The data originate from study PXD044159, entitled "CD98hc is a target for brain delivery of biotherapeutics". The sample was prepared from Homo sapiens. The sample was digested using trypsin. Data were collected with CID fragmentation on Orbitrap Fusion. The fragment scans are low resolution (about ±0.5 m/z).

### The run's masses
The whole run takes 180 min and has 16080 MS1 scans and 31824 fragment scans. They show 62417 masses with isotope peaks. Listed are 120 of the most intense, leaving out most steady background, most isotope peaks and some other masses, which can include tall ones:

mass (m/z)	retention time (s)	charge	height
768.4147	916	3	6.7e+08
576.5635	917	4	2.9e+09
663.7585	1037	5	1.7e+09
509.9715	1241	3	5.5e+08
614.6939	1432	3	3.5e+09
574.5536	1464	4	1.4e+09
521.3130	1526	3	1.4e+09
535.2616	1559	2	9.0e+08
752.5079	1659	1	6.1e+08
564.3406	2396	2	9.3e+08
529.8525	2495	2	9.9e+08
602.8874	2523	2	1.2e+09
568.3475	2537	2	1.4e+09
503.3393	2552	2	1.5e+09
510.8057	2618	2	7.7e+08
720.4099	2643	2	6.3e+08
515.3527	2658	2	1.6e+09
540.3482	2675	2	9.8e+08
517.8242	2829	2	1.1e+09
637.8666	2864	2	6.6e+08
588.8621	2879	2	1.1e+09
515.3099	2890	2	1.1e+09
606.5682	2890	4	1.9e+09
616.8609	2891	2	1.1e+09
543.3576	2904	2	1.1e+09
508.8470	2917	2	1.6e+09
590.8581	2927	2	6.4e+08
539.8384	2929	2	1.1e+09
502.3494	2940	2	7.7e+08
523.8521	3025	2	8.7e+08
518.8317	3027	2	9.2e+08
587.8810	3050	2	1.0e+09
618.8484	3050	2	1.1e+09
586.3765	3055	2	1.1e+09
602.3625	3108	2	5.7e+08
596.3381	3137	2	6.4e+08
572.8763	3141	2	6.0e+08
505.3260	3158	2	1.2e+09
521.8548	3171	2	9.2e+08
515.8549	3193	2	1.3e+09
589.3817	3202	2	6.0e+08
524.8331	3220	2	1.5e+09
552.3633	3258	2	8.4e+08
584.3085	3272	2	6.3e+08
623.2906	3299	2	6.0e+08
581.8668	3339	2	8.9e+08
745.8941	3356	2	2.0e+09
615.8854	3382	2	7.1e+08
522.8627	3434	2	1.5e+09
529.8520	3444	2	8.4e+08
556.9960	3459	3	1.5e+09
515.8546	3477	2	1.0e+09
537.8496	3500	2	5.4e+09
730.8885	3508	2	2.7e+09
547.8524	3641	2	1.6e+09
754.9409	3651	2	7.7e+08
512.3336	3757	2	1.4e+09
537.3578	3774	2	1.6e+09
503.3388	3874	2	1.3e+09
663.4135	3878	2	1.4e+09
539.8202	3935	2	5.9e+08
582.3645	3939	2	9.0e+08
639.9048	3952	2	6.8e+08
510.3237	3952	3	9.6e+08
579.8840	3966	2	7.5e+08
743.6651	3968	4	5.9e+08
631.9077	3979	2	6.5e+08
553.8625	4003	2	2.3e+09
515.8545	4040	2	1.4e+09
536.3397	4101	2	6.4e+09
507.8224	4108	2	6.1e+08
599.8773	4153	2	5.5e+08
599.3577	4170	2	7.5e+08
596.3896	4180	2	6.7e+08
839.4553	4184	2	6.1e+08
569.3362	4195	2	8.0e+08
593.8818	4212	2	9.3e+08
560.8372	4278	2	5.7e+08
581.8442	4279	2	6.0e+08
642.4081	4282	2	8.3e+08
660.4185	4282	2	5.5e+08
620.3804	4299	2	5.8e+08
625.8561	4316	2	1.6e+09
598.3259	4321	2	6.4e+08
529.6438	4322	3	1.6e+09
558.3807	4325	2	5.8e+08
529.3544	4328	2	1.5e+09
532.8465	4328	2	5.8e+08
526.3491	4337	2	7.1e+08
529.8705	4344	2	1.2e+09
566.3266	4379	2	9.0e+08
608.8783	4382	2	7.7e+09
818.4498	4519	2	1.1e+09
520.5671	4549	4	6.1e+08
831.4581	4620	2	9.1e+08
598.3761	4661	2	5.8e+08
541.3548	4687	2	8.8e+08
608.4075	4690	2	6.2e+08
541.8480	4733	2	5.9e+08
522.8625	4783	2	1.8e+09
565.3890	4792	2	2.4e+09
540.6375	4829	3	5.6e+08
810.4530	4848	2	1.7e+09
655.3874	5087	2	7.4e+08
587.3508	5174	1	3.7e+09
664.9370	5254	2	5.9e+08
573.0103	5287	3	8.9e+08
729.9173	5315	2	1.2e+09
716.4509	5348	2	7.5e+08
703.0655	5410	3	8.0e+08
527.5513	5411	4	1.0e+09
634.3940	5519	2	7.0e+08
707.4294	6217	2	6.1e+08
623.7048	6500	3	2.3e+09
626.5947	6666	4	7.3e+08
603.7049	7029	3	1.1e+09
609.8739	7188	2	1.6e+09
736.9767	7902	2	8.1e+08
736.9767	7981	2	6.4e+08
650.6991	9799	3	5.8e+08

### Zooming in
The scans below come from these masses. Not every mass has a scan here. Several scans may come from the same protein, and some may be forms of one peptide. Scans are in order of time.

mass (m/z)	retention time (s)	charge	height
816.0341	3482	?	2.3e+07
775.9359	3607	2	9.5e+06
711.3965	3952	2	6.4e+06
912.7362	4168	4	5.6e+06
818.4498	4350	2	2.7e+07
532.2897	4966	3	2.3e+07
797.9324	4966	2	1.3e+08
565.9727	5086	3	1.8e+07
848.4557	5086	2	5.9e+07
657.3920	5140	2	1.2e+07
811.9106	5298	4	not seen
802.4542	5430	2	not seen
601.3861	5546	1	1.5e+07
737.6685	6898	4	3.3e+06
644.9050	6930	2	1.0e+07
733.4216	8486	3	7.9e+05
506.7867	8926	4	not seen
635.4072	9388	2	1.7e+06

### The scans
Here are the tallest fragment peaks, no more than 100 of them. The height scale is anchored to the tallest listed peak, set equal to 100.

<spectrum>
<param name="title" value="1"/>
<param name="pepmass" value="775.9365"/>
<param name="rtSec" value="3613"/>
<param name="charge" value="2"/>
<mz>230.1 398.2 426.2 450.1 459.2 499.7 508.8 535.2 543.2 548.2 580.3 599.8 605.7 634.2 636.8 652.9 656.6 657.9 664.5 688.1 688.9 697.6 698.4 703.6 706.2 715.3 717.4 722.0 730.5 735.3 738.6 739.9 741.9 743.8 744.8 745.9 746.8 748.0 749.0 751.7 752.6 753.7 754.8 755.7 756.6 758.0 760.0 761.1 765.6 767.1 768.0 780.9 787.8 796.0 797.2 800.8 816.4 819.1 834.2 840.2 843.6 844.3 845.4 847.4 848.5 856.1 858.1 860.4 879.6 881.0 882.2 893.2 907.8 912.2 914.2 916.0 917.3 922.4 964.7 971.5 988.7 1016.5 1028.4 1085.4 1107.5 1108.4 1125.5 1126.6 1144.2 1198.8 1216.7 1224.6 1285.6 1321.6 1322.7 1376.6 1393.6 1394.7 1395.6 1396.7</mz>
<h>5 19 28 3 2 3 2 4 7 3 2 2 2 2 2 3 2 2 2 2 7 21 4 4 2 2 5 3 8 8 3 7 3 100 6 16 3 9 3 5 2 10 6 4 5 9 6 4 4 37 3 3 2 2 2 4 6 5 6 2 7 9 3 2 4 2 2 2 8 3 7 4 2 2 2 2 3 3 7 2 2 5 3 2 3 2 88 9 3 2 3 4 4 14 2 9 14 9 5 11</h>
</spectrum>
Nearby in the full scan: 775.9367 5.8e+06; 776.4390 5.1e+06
Assignment: [+229.1629]-PVPGHVTVSIC[+57.0215]R (confidence 0.99)
What each peak is: a(2) at 398.2, b(2) at 426.2, y(4) at 535.2, b(4) at 580.3, y(5) at 634.2, y(6) at 735.3, p-18(2+) at 767.1, y(8) at 971.5, b(8) at 1016.5, y(9) at 1028.4, y(10)-18 at 1107.5, y(10) at 1125.5, y(10) iso1 at 1126.6, b(10) at 1216.7, y(11) at 1224.6, b(11) at 1376.6

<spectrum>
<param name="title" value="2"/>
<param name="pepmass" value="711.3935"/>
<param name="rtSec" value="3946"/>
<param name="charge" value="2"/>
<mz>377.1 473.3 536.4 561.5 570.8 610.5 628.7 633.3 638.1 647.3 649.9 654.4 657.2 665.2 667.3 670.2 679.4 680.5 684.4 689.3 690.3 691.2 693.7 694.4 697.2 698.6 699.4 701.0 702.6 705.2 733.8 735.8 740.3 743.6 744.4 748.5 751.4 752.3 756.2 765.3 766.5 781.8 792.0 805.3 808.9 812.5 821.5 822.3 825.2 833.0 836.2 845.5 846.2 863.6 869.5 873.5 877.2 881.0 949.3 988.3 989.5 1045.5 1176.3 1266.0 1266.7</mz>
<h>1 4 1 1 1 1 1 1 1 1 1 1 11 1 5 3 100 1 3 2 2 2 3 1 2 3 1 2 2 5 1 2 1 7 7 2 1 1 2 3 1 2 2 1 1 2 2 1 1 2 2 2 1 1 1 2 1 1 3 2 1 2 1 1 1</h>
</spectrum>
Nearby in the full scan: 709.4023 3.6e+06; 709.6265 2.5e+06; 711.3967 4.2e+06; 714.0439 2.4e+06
Assignment: no confident match

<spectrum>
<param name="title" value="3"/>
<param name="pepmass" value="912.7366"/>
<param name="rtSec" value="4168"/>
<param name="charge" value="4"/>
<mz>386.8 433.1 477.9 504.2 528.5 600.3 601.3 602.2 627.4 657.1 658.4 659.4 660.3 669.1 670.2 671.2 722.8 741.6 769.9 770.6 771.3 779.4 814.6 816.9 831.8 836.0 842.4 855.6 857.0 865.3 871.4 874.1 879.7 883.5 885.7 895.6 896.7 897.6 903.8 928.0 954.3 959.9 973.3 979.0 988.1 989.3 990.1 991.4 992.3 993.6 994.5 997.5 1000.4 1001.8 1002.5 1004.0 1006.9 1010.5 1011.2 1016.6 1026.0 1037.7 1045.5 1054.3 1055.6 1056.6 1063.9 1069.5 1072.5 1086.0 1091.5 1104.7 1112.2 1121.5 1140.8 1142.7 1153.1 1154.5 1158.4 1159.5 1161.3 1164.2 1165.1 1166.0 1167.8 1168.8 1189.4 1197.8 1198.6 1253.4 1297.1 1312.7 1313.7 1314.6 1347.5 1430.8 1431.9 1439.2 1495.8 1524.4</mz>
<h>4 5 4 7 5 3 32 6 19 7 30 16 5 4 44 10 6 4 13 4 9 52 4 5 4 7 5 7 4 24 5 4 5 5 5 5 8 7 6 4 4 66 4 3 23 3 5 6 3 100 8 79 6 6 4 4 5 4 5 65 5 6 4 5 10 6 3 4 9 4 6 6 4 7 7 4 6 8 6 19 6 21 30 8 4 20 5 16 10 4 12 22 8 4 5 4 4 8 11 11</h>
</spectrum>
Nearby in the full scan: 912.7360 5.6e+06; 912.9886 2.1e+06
Assignment: [+229.1629]-GSAGPPGATGFPGAAGRVGPPGPSGNAGPPGPP[+15.9949]GPAGK[+229.1629] (confidence 0.25)
What each peak is: y(3) at 504.2, y(4) at 601.3, y(4) iso1 at 602.2, y(5) at 658.4, y(5) iso1 at 659.4, y(6) at 771.3, b(23)(2+) at 1072.5, y(23)(2+) at 1112.2, b(33)(2+) at 1495.8, b(34)(2+) at 1524.4

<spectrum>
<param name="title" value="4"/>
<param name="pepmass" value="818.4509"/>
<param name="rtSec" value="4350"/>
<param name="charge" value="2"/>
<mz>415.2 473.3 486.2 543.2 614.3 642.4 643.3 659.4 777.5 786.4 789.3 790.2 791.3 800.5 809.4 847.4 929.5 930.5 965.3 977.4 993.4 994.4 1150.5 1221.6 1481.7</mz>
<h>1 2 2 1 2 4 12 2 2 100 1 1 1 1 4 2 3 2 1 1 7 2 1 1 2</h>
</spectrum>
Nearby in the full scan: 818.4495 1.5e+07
Assignment: [+229.1629]-GQAGVM[+15.9949]GFP[+15.9949]GPK[+229.1629] (confidence 0.75)
What each peak is: b(2) at 415.2, y(2) at 473.3, b(3) at 486.2, b(4) at 543.2, b(5) at 642.4, y(4) at 643.3, b(6) at 789.3, p-18(2+) at 809.4, y(6) at 847.4, b(8) at 993.4

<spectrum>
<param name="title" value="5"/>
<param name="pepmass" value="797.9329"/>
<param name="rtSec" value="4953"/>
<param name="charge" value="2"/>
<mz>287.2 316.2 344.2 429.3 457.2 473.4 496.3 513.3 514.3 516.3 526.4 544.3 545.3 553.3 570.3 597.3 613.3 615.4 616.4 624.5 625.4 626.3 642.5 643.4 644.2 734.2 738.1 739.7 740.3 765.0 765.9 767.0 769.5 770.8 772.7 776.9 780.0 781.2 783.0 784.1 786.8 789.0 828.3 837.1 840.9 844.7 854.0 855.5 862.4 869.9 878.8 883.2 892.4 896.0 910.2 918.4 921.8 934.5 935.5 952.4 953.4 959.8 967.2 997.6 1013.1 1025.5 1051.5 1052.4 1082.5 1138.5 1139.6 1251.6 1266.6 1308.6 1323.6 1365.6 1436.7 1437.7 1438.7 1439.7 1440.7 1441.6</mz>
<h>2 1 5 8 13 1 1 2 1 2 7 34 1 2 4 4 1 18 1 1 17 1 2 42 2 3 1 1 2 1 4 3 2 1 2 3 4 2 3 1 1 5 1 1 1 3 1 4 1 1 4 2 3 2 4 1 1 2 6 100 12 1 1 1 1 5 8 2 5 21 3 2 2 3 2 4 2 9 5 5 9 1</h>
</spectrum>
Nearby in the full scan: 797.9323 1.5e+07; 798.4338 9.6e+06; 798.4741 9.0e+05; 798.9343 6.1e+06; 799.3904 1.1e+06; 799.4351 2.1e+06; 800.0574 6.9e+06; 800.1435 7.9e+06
Assignment: [+229.1629]-GGISVPGPMGPSGPR (confidence 0.99)
What each peak is: b(2) at 344.2, a(3) at 429.3, b(3) at 457.2, a(4) at 516.3, b(4) at 544.3, b(4) iso1 at 545.3, y(6) at 570.3, a(5) at 615.4, b(5)-18 at 625.4, b(5)-18 iso1 at 626.3, b(5) at 643.4, b(5) iso1 at 644.2, a(7) at 769.5, p-18(2+) at 789.0, y(9) at 855.5, y(10)-17 at 935.5, y(10) at 952.4, y(10) iso1 at 953.4, b(9) at 1025.5, y(11) at 1051.5, y(11) iso1 at 1052.4, b(10) at 1082.5, y(12) at 1138.5, y(12) iso1 at 1139.6, y(13) at 1251.6, y(14) at 1308.6

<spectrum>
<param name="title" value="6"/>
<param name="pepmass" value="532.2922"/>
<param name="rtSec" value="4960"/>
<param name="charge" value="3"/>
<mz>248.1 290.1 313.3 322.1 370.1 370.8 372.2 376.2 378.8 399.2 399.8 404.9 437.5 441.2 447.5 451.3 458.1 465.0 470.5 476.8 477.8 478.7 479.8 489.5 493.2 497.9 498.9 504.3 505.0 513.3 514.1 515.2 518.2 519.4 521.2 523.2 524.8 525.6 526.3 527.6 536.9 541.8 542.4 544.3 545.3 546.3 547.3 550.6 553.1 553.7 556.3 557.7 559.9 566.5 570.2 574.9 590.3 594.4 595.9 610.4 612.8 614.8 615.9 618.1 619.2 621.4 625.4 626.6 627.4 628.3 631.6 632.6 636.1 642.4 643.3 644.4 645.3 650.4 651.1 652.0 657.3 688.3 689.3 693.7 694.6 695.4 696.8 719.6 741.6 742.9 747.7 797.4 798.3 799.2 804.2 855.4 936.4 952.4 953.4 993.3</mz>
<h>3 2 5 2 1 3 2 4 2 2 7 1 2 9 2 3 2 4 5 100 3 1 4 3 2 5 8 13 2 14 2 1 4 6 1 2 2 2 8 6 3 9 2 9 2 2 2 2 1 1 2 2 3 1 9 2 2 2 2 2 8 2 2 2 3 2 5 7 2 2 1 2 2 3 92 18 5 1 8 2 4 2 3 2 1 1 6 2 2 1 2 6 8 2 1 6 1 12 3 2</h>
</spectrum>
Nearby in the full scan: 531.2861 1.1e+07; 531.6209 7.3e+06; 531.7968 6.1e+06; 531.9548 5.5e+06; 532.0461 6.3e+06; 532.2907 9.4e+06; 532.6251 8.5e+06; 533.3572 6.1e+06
Same neutral mass as scan 5, in a different charge state and at about the same time. Shared peaks include that scan's b(4), b(5), y(6), y(9) and y(10).
Assignment: [+229.1629]-GGISVPGPMGPSGPR (confidence 0.99)
What each peak is: y(10)(2+) at 476.8, b(9)-18(2+) at 504.3, y(5) at 513.3, y(5) iso1 at 514.1, b(10)(2+) at 541.8, b(4) at 544.3, b(4) iso1 at 545.3, y(6) at 570.2, b(5) at 643.3, b(5) iso1 at 644.4, b(7) at 797.4, y(8) at 798.3, y(8) iso1 at 799.2, y(9) at 855.4, y(10) at 952.4, y(10) iso1 at 953.4

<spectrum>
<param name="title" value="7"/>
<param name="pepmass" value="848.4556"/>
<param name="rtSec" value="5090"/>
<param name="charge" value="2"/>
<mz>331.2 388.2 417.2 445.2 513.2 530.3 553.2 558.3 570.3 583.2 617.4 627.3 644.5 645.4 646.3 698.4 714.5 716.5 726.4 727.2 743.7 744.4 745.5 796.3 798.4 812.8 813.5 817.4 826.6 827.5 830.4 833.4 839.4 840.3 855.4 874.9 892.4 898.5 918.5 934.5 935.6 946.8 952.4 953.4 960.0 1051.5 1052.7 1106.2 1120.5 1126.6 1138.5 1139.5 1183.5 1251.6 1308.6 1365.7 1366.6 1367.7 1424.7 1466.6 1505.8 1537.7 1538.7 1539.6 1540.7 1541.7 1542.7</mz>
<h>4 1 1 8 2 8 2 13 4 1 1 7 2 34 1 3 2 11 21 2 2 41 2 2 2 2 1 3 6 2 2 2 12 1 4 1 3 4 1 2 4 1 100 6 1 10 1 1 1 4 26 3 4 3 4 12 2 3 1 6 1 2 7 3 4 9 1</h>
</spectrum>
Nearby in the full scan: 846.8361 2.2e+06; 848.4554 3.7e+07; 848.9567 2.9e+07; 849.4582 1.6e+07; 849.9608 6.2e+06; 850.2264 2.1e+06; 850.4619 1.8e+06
Compared with scan 6, this peptide measures about 101.04 Da heavier. Shared peaks include scan 6's y(5), y(6), y(8), y(9) and y(10). Shifted by that mass: that scan's b(4) to 645.4 (b(5) here), b(5) to 744.4 (b(6) here), b(7) to 898.5 (b(8) here).
Assignment: [+229.1629]-TGGISVPGPMGPSGPR (confidence 0.99)
What each peak is: b(1) at 331.2, b(3) at 445.2, y(5) at 513.2, a(4) at 530.3, b(4) at 558.3, y(6) at 570.3, b(5)-18 at 627.3, b(5) at 645.4, b(5) iso1 at 646.3, a(6) at 716.5, b(6)-18 at 726.4, b(6)-18 iso1 at 727.2, b(6) at 744.4, b(6) iso1 at 745.5, y(8) at 798.4, p-18(2+) at 839.4, y(9) at 855.4, b(8) at 898.5, y(10) at 952.4, y(10) iso1 at 953.4, y(11) at 1051.5, y(11) iso1 at 1052.7, b(10) at 1126.6, y(12) at 1138.5, y(12) iso1 at 1139.5, b(11) at 1183.5, y(13) at 1251.6, y(14) at 1308.6, y(15) at 1365.7, y(15) iso1 at 1366.6, b(13) at 1367.7, b(14) at 1424.7

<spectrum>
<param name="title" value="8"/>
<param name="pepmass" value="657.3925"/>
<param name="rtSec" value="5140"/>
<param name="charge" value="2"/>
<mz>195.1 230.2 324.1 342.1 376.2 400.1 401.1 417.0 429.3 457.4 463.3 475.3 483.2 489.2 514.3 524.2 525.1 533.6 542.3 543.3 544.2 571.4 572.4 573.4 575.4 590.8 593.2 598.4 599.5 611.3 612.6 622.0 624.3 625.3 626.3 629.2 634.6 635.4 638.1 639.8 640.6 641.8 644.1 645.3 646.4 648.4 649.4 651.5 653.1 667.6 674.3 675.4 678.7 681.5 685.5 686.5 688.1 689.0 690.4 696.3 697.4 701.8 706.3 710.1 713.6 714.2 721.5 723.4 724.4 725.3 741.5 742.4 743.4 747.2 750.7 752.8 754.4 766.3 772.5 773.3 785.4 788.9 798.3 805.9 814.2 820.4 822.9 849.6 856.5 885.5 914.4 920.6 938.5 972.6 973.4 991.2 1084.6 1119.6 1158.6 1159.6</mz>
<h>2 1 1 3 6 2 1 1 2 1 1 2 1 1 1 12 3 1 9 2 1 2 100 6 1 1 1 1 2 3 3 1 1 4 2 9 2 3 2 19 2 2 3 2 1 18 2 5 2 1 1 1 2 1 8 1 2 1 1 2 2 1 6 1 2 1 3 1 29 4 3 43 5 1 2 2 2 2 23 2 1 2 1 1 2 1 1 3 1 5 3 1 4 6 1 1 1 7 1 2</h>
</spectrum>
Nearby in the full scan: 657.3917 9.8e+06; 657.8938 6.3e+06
Assignment: GHFSISIPVK[+229.1629] (confidence 0.99)
What each peak is: b(2) at 195.1, b(3) at 342.1, y(1) at 376.2, b(5)-18 at 524.2, b(5)-18 iso1 at 525.1, b(5) at 542.3, b(5) iso1 at 543.3, y(3) at 572.4, y(3) iso1 at 573.4, b(6)-18 at 611.3, b(6) at 629.2, p-18(2+) at 648.4, y(4) at 685.5, y(4) iso1 at 686.5, b(7)-18 at 724.4, b(7)-18 iso1 at 725.3, b(7) at 742.4, b(7) iso1 at 743.4, y(5) at 772.5, y(5) iso1 at 773.3, y(6) at 885.5, b(9) at 938.5, y(7) at 972.6, y(7) iso1 at 973.4, y(8) at 1119.6

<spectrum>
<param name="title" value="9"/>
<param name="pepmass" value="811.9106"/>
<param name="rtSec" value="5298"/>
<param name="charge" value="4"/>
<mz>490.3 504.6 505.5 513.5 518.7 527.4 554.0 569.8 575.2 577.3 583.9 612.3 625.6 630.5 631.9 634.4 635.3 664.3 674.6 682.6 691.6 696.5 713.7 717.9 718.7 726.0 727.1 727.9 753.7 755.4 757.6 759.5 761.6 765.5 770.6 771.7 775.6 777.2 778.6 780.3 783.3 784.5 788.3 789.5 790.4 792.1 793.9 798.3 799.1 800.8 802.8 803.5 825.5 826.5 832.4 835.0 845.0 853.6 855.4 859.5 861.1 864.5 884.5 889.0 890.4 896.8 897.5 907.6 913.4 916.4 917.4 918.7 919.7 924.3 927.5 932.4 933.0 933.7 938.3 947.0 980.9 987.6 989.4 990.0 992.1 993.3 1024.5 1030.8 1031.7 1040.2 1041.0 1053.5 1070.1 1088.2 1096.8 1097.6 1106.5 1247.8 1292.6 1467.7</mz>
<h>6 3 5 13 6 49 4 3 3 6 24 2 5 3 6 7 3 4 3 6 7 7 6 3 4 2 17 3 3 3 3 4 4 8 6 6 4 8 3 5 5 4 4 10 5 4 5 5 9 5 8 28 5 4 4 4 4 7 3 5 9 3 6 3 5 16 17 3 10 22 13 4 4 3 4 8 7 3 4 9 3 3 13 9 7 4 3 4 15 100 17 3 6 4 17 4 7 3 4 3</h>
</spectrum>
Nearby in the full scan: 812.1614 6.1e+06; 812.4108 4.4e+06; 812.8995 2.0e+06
Assignment: [+229.1629]-VYYFNHITNASQWERPSGNSSSGGK[+229.1629] (confidence 0.99)
What each peak is: y(3) at 490.3, b(6)(2+) at 527.4, y(4) at 577.3, b(7)(2+) at 583.9, b(10)(2+) at 727.1, y(13)(2+) at 789.5, y(15)(2+) at 896.8, b(5) at 916.4, b(5) iso1 at 917.4, y(17)(2+) at 989.4, y(18)(2+) at 1040.2, b(6) at 1053.5, y(19)(2+) at 1096.8, y(10) at 1106.5

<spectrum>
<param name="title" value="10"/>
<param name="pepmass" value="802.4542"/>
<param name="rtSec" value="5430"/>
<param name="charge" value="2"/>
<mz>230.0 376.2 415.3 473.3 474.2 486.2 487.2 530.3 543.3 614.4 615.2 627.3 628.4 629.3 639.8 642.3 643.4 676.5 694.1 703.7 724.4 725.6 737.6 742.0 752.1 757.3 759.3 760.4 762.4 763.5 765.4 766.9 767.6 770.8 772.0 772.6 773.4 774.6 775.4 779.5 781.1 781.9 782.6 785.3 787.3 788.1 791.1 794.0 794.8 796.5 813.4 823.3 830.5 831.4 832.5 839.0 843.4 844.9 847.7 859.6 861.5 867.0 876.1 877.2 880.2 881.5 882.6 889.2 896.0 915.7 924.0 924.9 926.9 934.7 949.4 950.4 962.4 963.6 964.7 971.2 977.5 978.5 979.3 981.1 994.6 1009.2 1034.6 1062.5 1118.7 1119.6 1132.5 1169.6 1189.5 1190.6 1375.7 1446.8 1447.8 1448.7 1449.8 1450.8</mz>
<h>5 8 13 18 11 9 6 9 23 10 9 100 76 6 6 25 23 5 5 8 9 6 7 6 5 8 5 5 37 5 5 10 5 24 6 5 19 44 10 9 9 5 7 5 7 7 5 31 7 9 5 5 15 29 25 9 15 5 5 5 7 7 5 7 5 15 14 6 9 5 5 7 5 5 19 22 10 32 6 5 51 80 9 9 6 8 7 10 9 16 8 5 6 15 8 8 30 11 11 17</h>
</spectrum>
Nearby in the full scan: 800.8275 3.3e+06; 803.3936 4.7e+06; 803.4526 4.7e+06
Assignment: [+229.1629]-GQAGVMGFPGPK[+229.1629] (confidence 0.99)
What each peak is: y(1) at 376.2, b(2) at 415.3, y(2) at 473.3, b(3) at 486.2, y(3) at 530.3, b(4) at 543.3, a(5) at 614.4, y(4) at 627.3, b(5) at 642.3, y(5)-17 at 757.3, b(6) at 773.4, y(5) at 774.6, y(5) iso1 at 775.4, b(7) at 830.5, y(6) at 831.4, y(7) at 962.4, b(8) at 977.5, y(9) at 1118.7

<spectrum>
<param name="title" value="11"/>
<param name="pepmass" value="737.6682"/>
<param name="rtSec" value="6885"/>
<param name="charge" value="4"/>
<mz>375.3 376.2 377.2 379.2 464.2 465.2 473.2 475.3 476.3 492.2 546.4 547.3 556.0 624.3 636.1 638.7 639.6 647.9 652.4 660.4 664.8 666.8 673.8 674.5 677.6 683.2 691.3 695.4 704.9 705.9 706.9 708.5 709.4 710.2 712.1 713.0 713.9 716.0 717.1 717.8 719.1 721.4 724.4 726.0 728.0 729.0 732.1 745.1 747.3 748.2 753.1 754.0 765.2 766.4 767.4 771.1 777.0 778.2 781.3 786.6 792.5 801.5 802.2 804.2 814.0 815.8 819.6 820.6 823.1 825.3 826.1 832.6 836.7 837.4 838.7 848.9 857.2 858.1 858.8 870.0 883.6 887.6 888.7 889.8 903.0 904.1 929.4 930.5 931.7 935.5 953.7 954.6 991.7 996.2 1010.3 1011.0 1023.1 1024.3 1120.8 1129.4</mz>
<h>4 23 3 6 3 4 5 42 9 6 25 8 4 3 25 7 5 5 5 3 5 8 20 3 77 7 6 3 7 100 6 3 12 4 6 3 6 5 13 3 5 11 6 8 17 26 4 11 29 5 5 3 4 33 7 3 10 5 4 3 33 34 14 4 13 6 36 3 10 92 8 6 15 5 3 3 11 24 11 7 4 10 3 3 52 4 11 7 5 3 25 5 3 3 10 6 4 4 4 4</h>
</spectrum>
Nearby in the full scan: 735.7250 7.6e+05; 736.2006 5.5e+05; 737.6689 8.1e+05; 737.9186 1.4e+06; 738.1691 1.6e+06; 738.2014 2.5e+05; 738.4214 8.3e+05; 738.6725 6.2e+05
Assignment: LQHIQAPLSWELVRPHIYGYAVK[+229.1629] (confidence 0.99)
What each peak is: y(1) at 376.2, y(1) iso1 at 377.2, b(3) at 379.2, y(2) at 475.3, y(2) iso1 at 476.3, b(4) at 492.2, y(3) at 546.4, y(3) iso1 at 547.3, b(16)(3+) at 636.1, b(17)(3+) at 673.8, y(4) at 709.4, y(4) iso1 at 710.2, y(10)(2+) at 717.1, b(18)(3+) at 728.0, b(19)(3+) or y(17)-18(3+) at 747.3, y(5) at 766.4, y(5) iso1 at 767.4, y(18)(3+) at 777.0, b(20)(3+) at 801.5, y(19)(3+) at 819.6, y(12)(2+) at 823.1, b(21)(3+) at 825.3, b(14)(2+) at 836.7, y(20)(3+) at 857.2, b(22)(3+) at 858.1, y(13)(2+) at 887.6, y(21)(3+) at 903.0, y(6) at 929.4, y(6) iso1 at 930.5, b(16)(2+) at 953.7, b(17)(2+) at 1010.3

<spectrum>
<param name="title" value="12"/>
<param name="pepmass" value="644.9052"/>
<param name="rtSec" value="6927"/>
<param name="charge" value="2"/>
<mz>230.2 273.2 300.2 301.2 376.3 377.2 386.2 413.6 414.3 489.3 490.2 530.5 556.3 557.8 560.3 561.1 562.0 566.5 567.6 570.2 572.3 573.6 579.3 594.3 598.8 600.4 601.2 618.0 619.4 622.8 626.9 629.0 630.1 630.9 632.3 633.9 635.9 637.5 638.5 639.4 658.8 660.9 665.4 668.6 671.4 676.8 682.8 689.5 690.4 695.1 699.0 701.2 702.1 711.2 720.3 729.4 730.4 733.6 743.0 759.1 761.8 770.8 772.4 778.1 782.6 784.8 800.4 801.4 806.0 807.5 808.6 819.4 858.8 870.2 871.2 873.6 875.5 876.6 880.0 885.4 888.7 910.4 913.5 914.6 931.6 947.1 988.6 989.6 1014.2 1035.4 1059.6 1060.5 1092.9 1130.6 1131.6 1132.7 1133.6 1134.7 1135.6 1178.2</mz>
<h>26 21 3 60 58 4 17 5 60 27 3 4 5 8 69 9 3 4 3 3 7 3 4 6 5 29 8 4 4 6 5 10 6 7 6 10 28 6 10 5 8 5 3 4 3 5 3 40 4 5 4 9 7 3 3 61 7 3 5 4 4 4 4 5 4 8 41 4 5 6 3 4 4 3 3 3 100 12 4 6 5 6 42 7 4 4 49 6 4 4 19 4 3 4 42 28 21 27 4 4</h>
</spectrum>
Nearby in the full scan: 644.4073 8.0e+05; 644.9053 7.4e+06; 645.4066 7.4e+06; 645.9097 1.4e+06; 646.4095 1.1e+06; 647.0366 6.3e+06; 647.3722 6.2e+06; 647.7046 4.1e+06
Assignment: [+229.1629]-ALNQGSLK[+229.1629] (confidence 0.55)
What each peak is: a(1) at 273.2, b(1) at 301.2, y(1) at 376.3, y(1) iso1 at 377.2, a(2) at 386.2, b(2) at 414.3, y(2) at 489.3, y(2) iso1 at 490.2, p-18(2+) at 635.9, b(4)-18 at 638.5, b(6) at 800.4, b(6) iso1 at 801.4, y(6) at 875.5, y(6) iso1 at 876.6, b(7) at 913.5, b(7) iso1 at 914.6, y(7) at 988.6, y(7) iso1 at 989.6

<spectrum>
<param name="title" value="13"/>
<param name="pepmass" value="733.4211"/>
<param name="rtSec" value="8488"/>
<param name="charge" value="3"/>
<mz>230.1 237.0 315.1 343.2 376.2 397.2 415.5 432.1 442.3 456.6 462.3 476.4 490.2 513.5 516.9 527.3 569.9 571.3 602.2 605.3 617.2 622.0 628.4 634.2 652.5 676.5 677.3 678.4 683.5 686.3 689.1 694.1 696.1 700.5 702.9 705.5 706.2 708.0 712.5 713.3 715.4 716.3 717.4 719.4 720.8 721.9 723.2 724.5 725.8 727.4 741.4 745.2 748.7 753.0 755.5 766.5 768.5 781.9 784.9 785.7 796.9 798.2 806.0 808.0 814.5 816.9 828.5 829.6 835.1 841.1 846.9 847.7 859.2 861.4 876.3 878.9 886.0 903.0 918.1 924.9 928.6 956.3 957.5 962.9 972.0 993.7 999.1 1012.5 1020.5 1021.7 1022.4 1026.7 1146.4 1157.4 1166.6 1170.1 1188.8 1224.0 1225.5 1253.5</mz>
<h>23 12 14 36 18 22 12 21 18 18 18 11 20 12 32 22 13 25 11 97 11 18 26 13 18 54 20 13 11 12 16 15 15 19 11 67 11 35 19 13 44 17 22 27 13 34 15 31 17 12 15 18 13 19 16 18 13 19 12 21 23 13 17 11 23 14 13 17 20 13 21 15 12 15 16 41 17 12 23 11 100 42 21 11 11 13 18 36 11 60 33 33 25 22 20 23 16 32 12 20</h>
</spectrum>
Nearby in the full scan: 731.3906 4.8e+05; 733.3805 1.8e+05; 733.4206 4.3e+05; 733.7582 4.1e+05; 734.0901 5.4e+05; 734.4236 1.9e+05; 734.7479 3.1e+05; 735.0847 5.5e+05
Assignment: [+229.1629]-IVEGISQPIWLVSDTRR (confidence 0.99)
What each peak is: b(1) at 343.2, y(3) at 432.1, b(2) at 442.3, y(8)(2+) at 516.9, b(8)(2+) at 527.3, b(3) at 571.3, y(10)(2+) at 622.0, b(4) at 628.4, y(5) at 634.2, b(11)-18(2+) at 724.5, b(5) at 741.4, y(14)(2+) at 814.5, b(6) at 828.5, y(15)(2+) at 878.9, y(16)(2+) at 928.6, b(7) at 956.3, b(16)(2+) at 1012.5, b(9) at 1166.6

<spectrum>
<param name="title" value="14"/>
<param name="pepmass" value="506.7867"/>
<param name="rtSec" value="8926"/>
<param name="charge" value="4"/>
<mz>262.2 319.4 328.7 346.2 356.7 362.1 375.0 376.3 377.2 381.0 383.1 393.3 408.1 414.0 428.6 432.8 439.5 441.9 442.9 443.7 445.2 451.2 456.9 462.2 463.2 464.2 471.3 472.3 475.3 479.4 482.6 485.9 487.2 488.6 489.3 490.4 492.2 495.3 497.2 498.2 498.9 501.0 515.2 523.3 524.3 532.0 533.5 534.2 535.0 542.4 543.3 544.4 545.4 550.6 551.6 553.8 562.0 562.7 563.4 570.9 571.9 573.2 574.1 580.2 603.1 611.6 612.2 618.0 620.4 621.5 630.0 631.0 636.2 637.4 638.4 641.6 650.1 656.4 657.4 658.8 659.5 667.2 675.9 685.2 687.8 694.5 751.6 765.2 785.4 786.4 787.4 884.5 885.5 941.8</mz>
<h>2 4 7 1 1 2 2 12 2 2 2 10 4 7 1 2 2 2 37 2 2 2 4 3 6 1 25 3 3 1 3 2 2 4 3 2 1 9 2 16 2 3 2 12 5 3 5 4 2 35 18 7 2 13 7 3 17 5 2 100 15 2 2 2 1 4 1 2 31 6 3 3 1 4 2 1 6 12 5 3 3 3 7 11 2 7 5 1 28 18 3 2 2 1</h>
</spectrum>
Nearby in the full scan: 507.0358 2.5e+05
Assignment: [+229.1629]-LSLLEVGC[+57.0215]GTGANFK[+229.1629] (confidence 0.99)
What each peak is: y(1) at 376.3, y(1) iso1 at 377.2, b(5)(2+) at 393.3, b(6)(2+) at 442.9, b(7)(2+) at 471.3, y(2) at 523.3, y(2) iso1 at 524.3, y(8)(2+) at 542.4, y(9)(2+) at 570.9, y(10)(2+) at 620.4, y(3) at 637.4, b(4) at 656.4, b(4) iso1 at 657.4, y(11)(2+) or b(12)-18(2+) at 685.2, b(5) at 785.4, b(5) iso1 at 786.4

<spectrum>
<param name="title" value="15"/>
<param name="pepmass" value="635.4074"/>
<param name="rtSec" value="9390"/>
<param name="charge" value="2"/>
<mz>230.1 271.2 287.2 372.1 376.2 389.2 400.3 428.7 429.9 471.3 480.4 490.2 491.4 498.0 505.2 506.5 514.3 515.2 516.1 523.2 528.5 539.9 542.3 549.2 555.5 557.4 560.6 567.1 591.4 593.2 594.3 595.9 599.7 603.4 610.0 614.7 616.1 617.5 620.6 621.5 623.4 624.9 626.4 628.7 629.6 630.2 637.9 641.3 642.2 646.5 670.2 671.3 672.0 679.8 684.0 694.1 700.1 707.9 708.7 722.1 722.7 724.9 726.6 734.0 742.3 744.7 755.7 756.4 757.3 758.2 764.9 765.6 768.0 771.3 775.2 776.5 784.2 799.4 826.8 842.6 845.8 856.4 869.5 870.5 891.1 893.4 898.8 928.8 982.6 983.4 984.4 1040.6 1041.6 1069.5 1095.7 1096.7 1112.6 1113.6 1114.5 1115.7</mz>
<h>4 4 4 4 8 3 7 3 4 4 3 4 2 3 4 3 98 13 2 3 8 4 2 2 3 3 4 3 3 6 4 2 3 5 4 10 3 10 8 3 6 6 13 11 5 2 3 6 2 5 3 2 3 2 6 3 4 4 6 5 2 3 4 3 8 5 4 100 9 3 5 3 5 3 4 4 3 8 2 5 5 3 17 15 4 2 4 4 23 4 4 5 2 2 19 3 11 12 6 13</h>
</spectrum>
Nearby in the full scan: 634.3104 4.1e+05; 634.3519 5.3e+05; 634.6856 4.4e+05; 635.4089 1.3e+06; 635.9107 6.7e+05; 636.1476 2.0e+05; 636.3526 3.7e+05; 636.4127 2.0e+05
Assignment: [+229.1629]-GLAGIDLILR (confidence 0.99)
What each peak is: y(2)-17 at 271.2, b(1) at 287.2, b(3) at 471.3, y(4) at 514.3, y(4) iso1 at 515.2, b(5)-18 at 623.4, p-18(2+) at 626.4, b(5) at 641.3, b(5) iso1 at 642.2, y(6) at 742.3, b(6) at 756.4, b(6) iso1 at 757.3, y(7) at 799.4, b(7) at 869.5, y(8) at 870.5, b(8) at 982.6, b(8) iso1 at 983.4, b(9) at 1095.7, b(9) iso1 at 1096.7

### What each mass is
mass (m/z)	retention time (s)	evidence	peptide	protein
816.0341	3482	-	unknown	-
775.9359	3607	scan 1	[+229.1629]-PVPGHVTVSIC[+57.0215]R	A2M
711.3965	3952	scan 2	unknown	-
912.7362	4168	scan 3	[+229.1629]-GSAGPPGATGFPGAAGRVGPPGPSGNAGPPGPP[+15.9949]GPAGK[+229.1629] (only a guess)	COL1A1, if the peptide is right
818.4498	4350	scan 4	[+229.1629]-GQAGVM[+15.9949]GFP[+15.9949]GPK[+229.1629] (uncertain)	COL1A1, if the peptide is right
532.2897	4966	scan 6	[+229.1629]-GGISVPGPMGPSGPR	COL1A1
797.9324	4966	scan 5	[+229.1629]-GGISVPGPMGPSGPR	COL1A1
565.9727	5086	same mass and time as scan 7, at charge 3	[+229.1629]-TGGISVPGPMGPSGPR	COL1A1
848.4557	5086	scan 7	[+229.1629]-TGGISVPGPMGPSGPR	COL1A1
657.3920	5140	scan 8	GHFSISIPVK[+229.1629]	A2M
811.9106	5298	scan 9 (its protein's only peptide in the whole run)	[+229.1629]-VYYFNHITNASQWERPSGNSSSGGK[+229.1629]	PIN1 (rests on one peptide)
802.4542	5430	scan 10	[+229.1629]-GQAGVMGFPGPK[+229.1629]	COL1A1
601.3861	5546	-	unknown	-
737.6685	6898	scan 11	LQHIQAPLSWELVRPHIYGYAVK[+229.1629]	TMT1A
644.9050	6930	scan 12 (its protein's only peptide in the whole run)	[+229.1629]-ALNQGSLK[+229.1629] (uncertain)	ZCCHC2, if the peptide is right (rests on one peptide)
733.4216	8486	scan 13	[+229.1629]-IVEGISQPIWLVSDTRR	PMVK
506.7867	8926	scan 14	[+229.1629]-LSLLEVGC[+57.0215]GTGANFK[+229.1629]	TMT1A
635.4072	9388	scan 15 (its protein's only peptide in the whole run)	[+229.1629]-GLAGIDLILR	GALNT17 (rests on one peptide)

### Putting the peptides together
- Scans 1 and 8: 2 peptides of Alpha-2-macroglobulin (A2M, P01023). These scans cover residues 259-270 and 522-531 of its 1474 residues.
- Scans 5, 6, 7 and 10: 3 peptides of Collagen alpha-1(I) chain (COL1A1, P02452). These scans cover residues 172-187 and 575-586 of its 1464 residues. Scans 3 and 4 may belong here too.
- Scans 11 and 14: 2 peptides of Thiol S-methyltransferase TMT1A (TMT1A, Q9H8H3). These scans cover residues 72-86 and 222-244 of its 244 residues.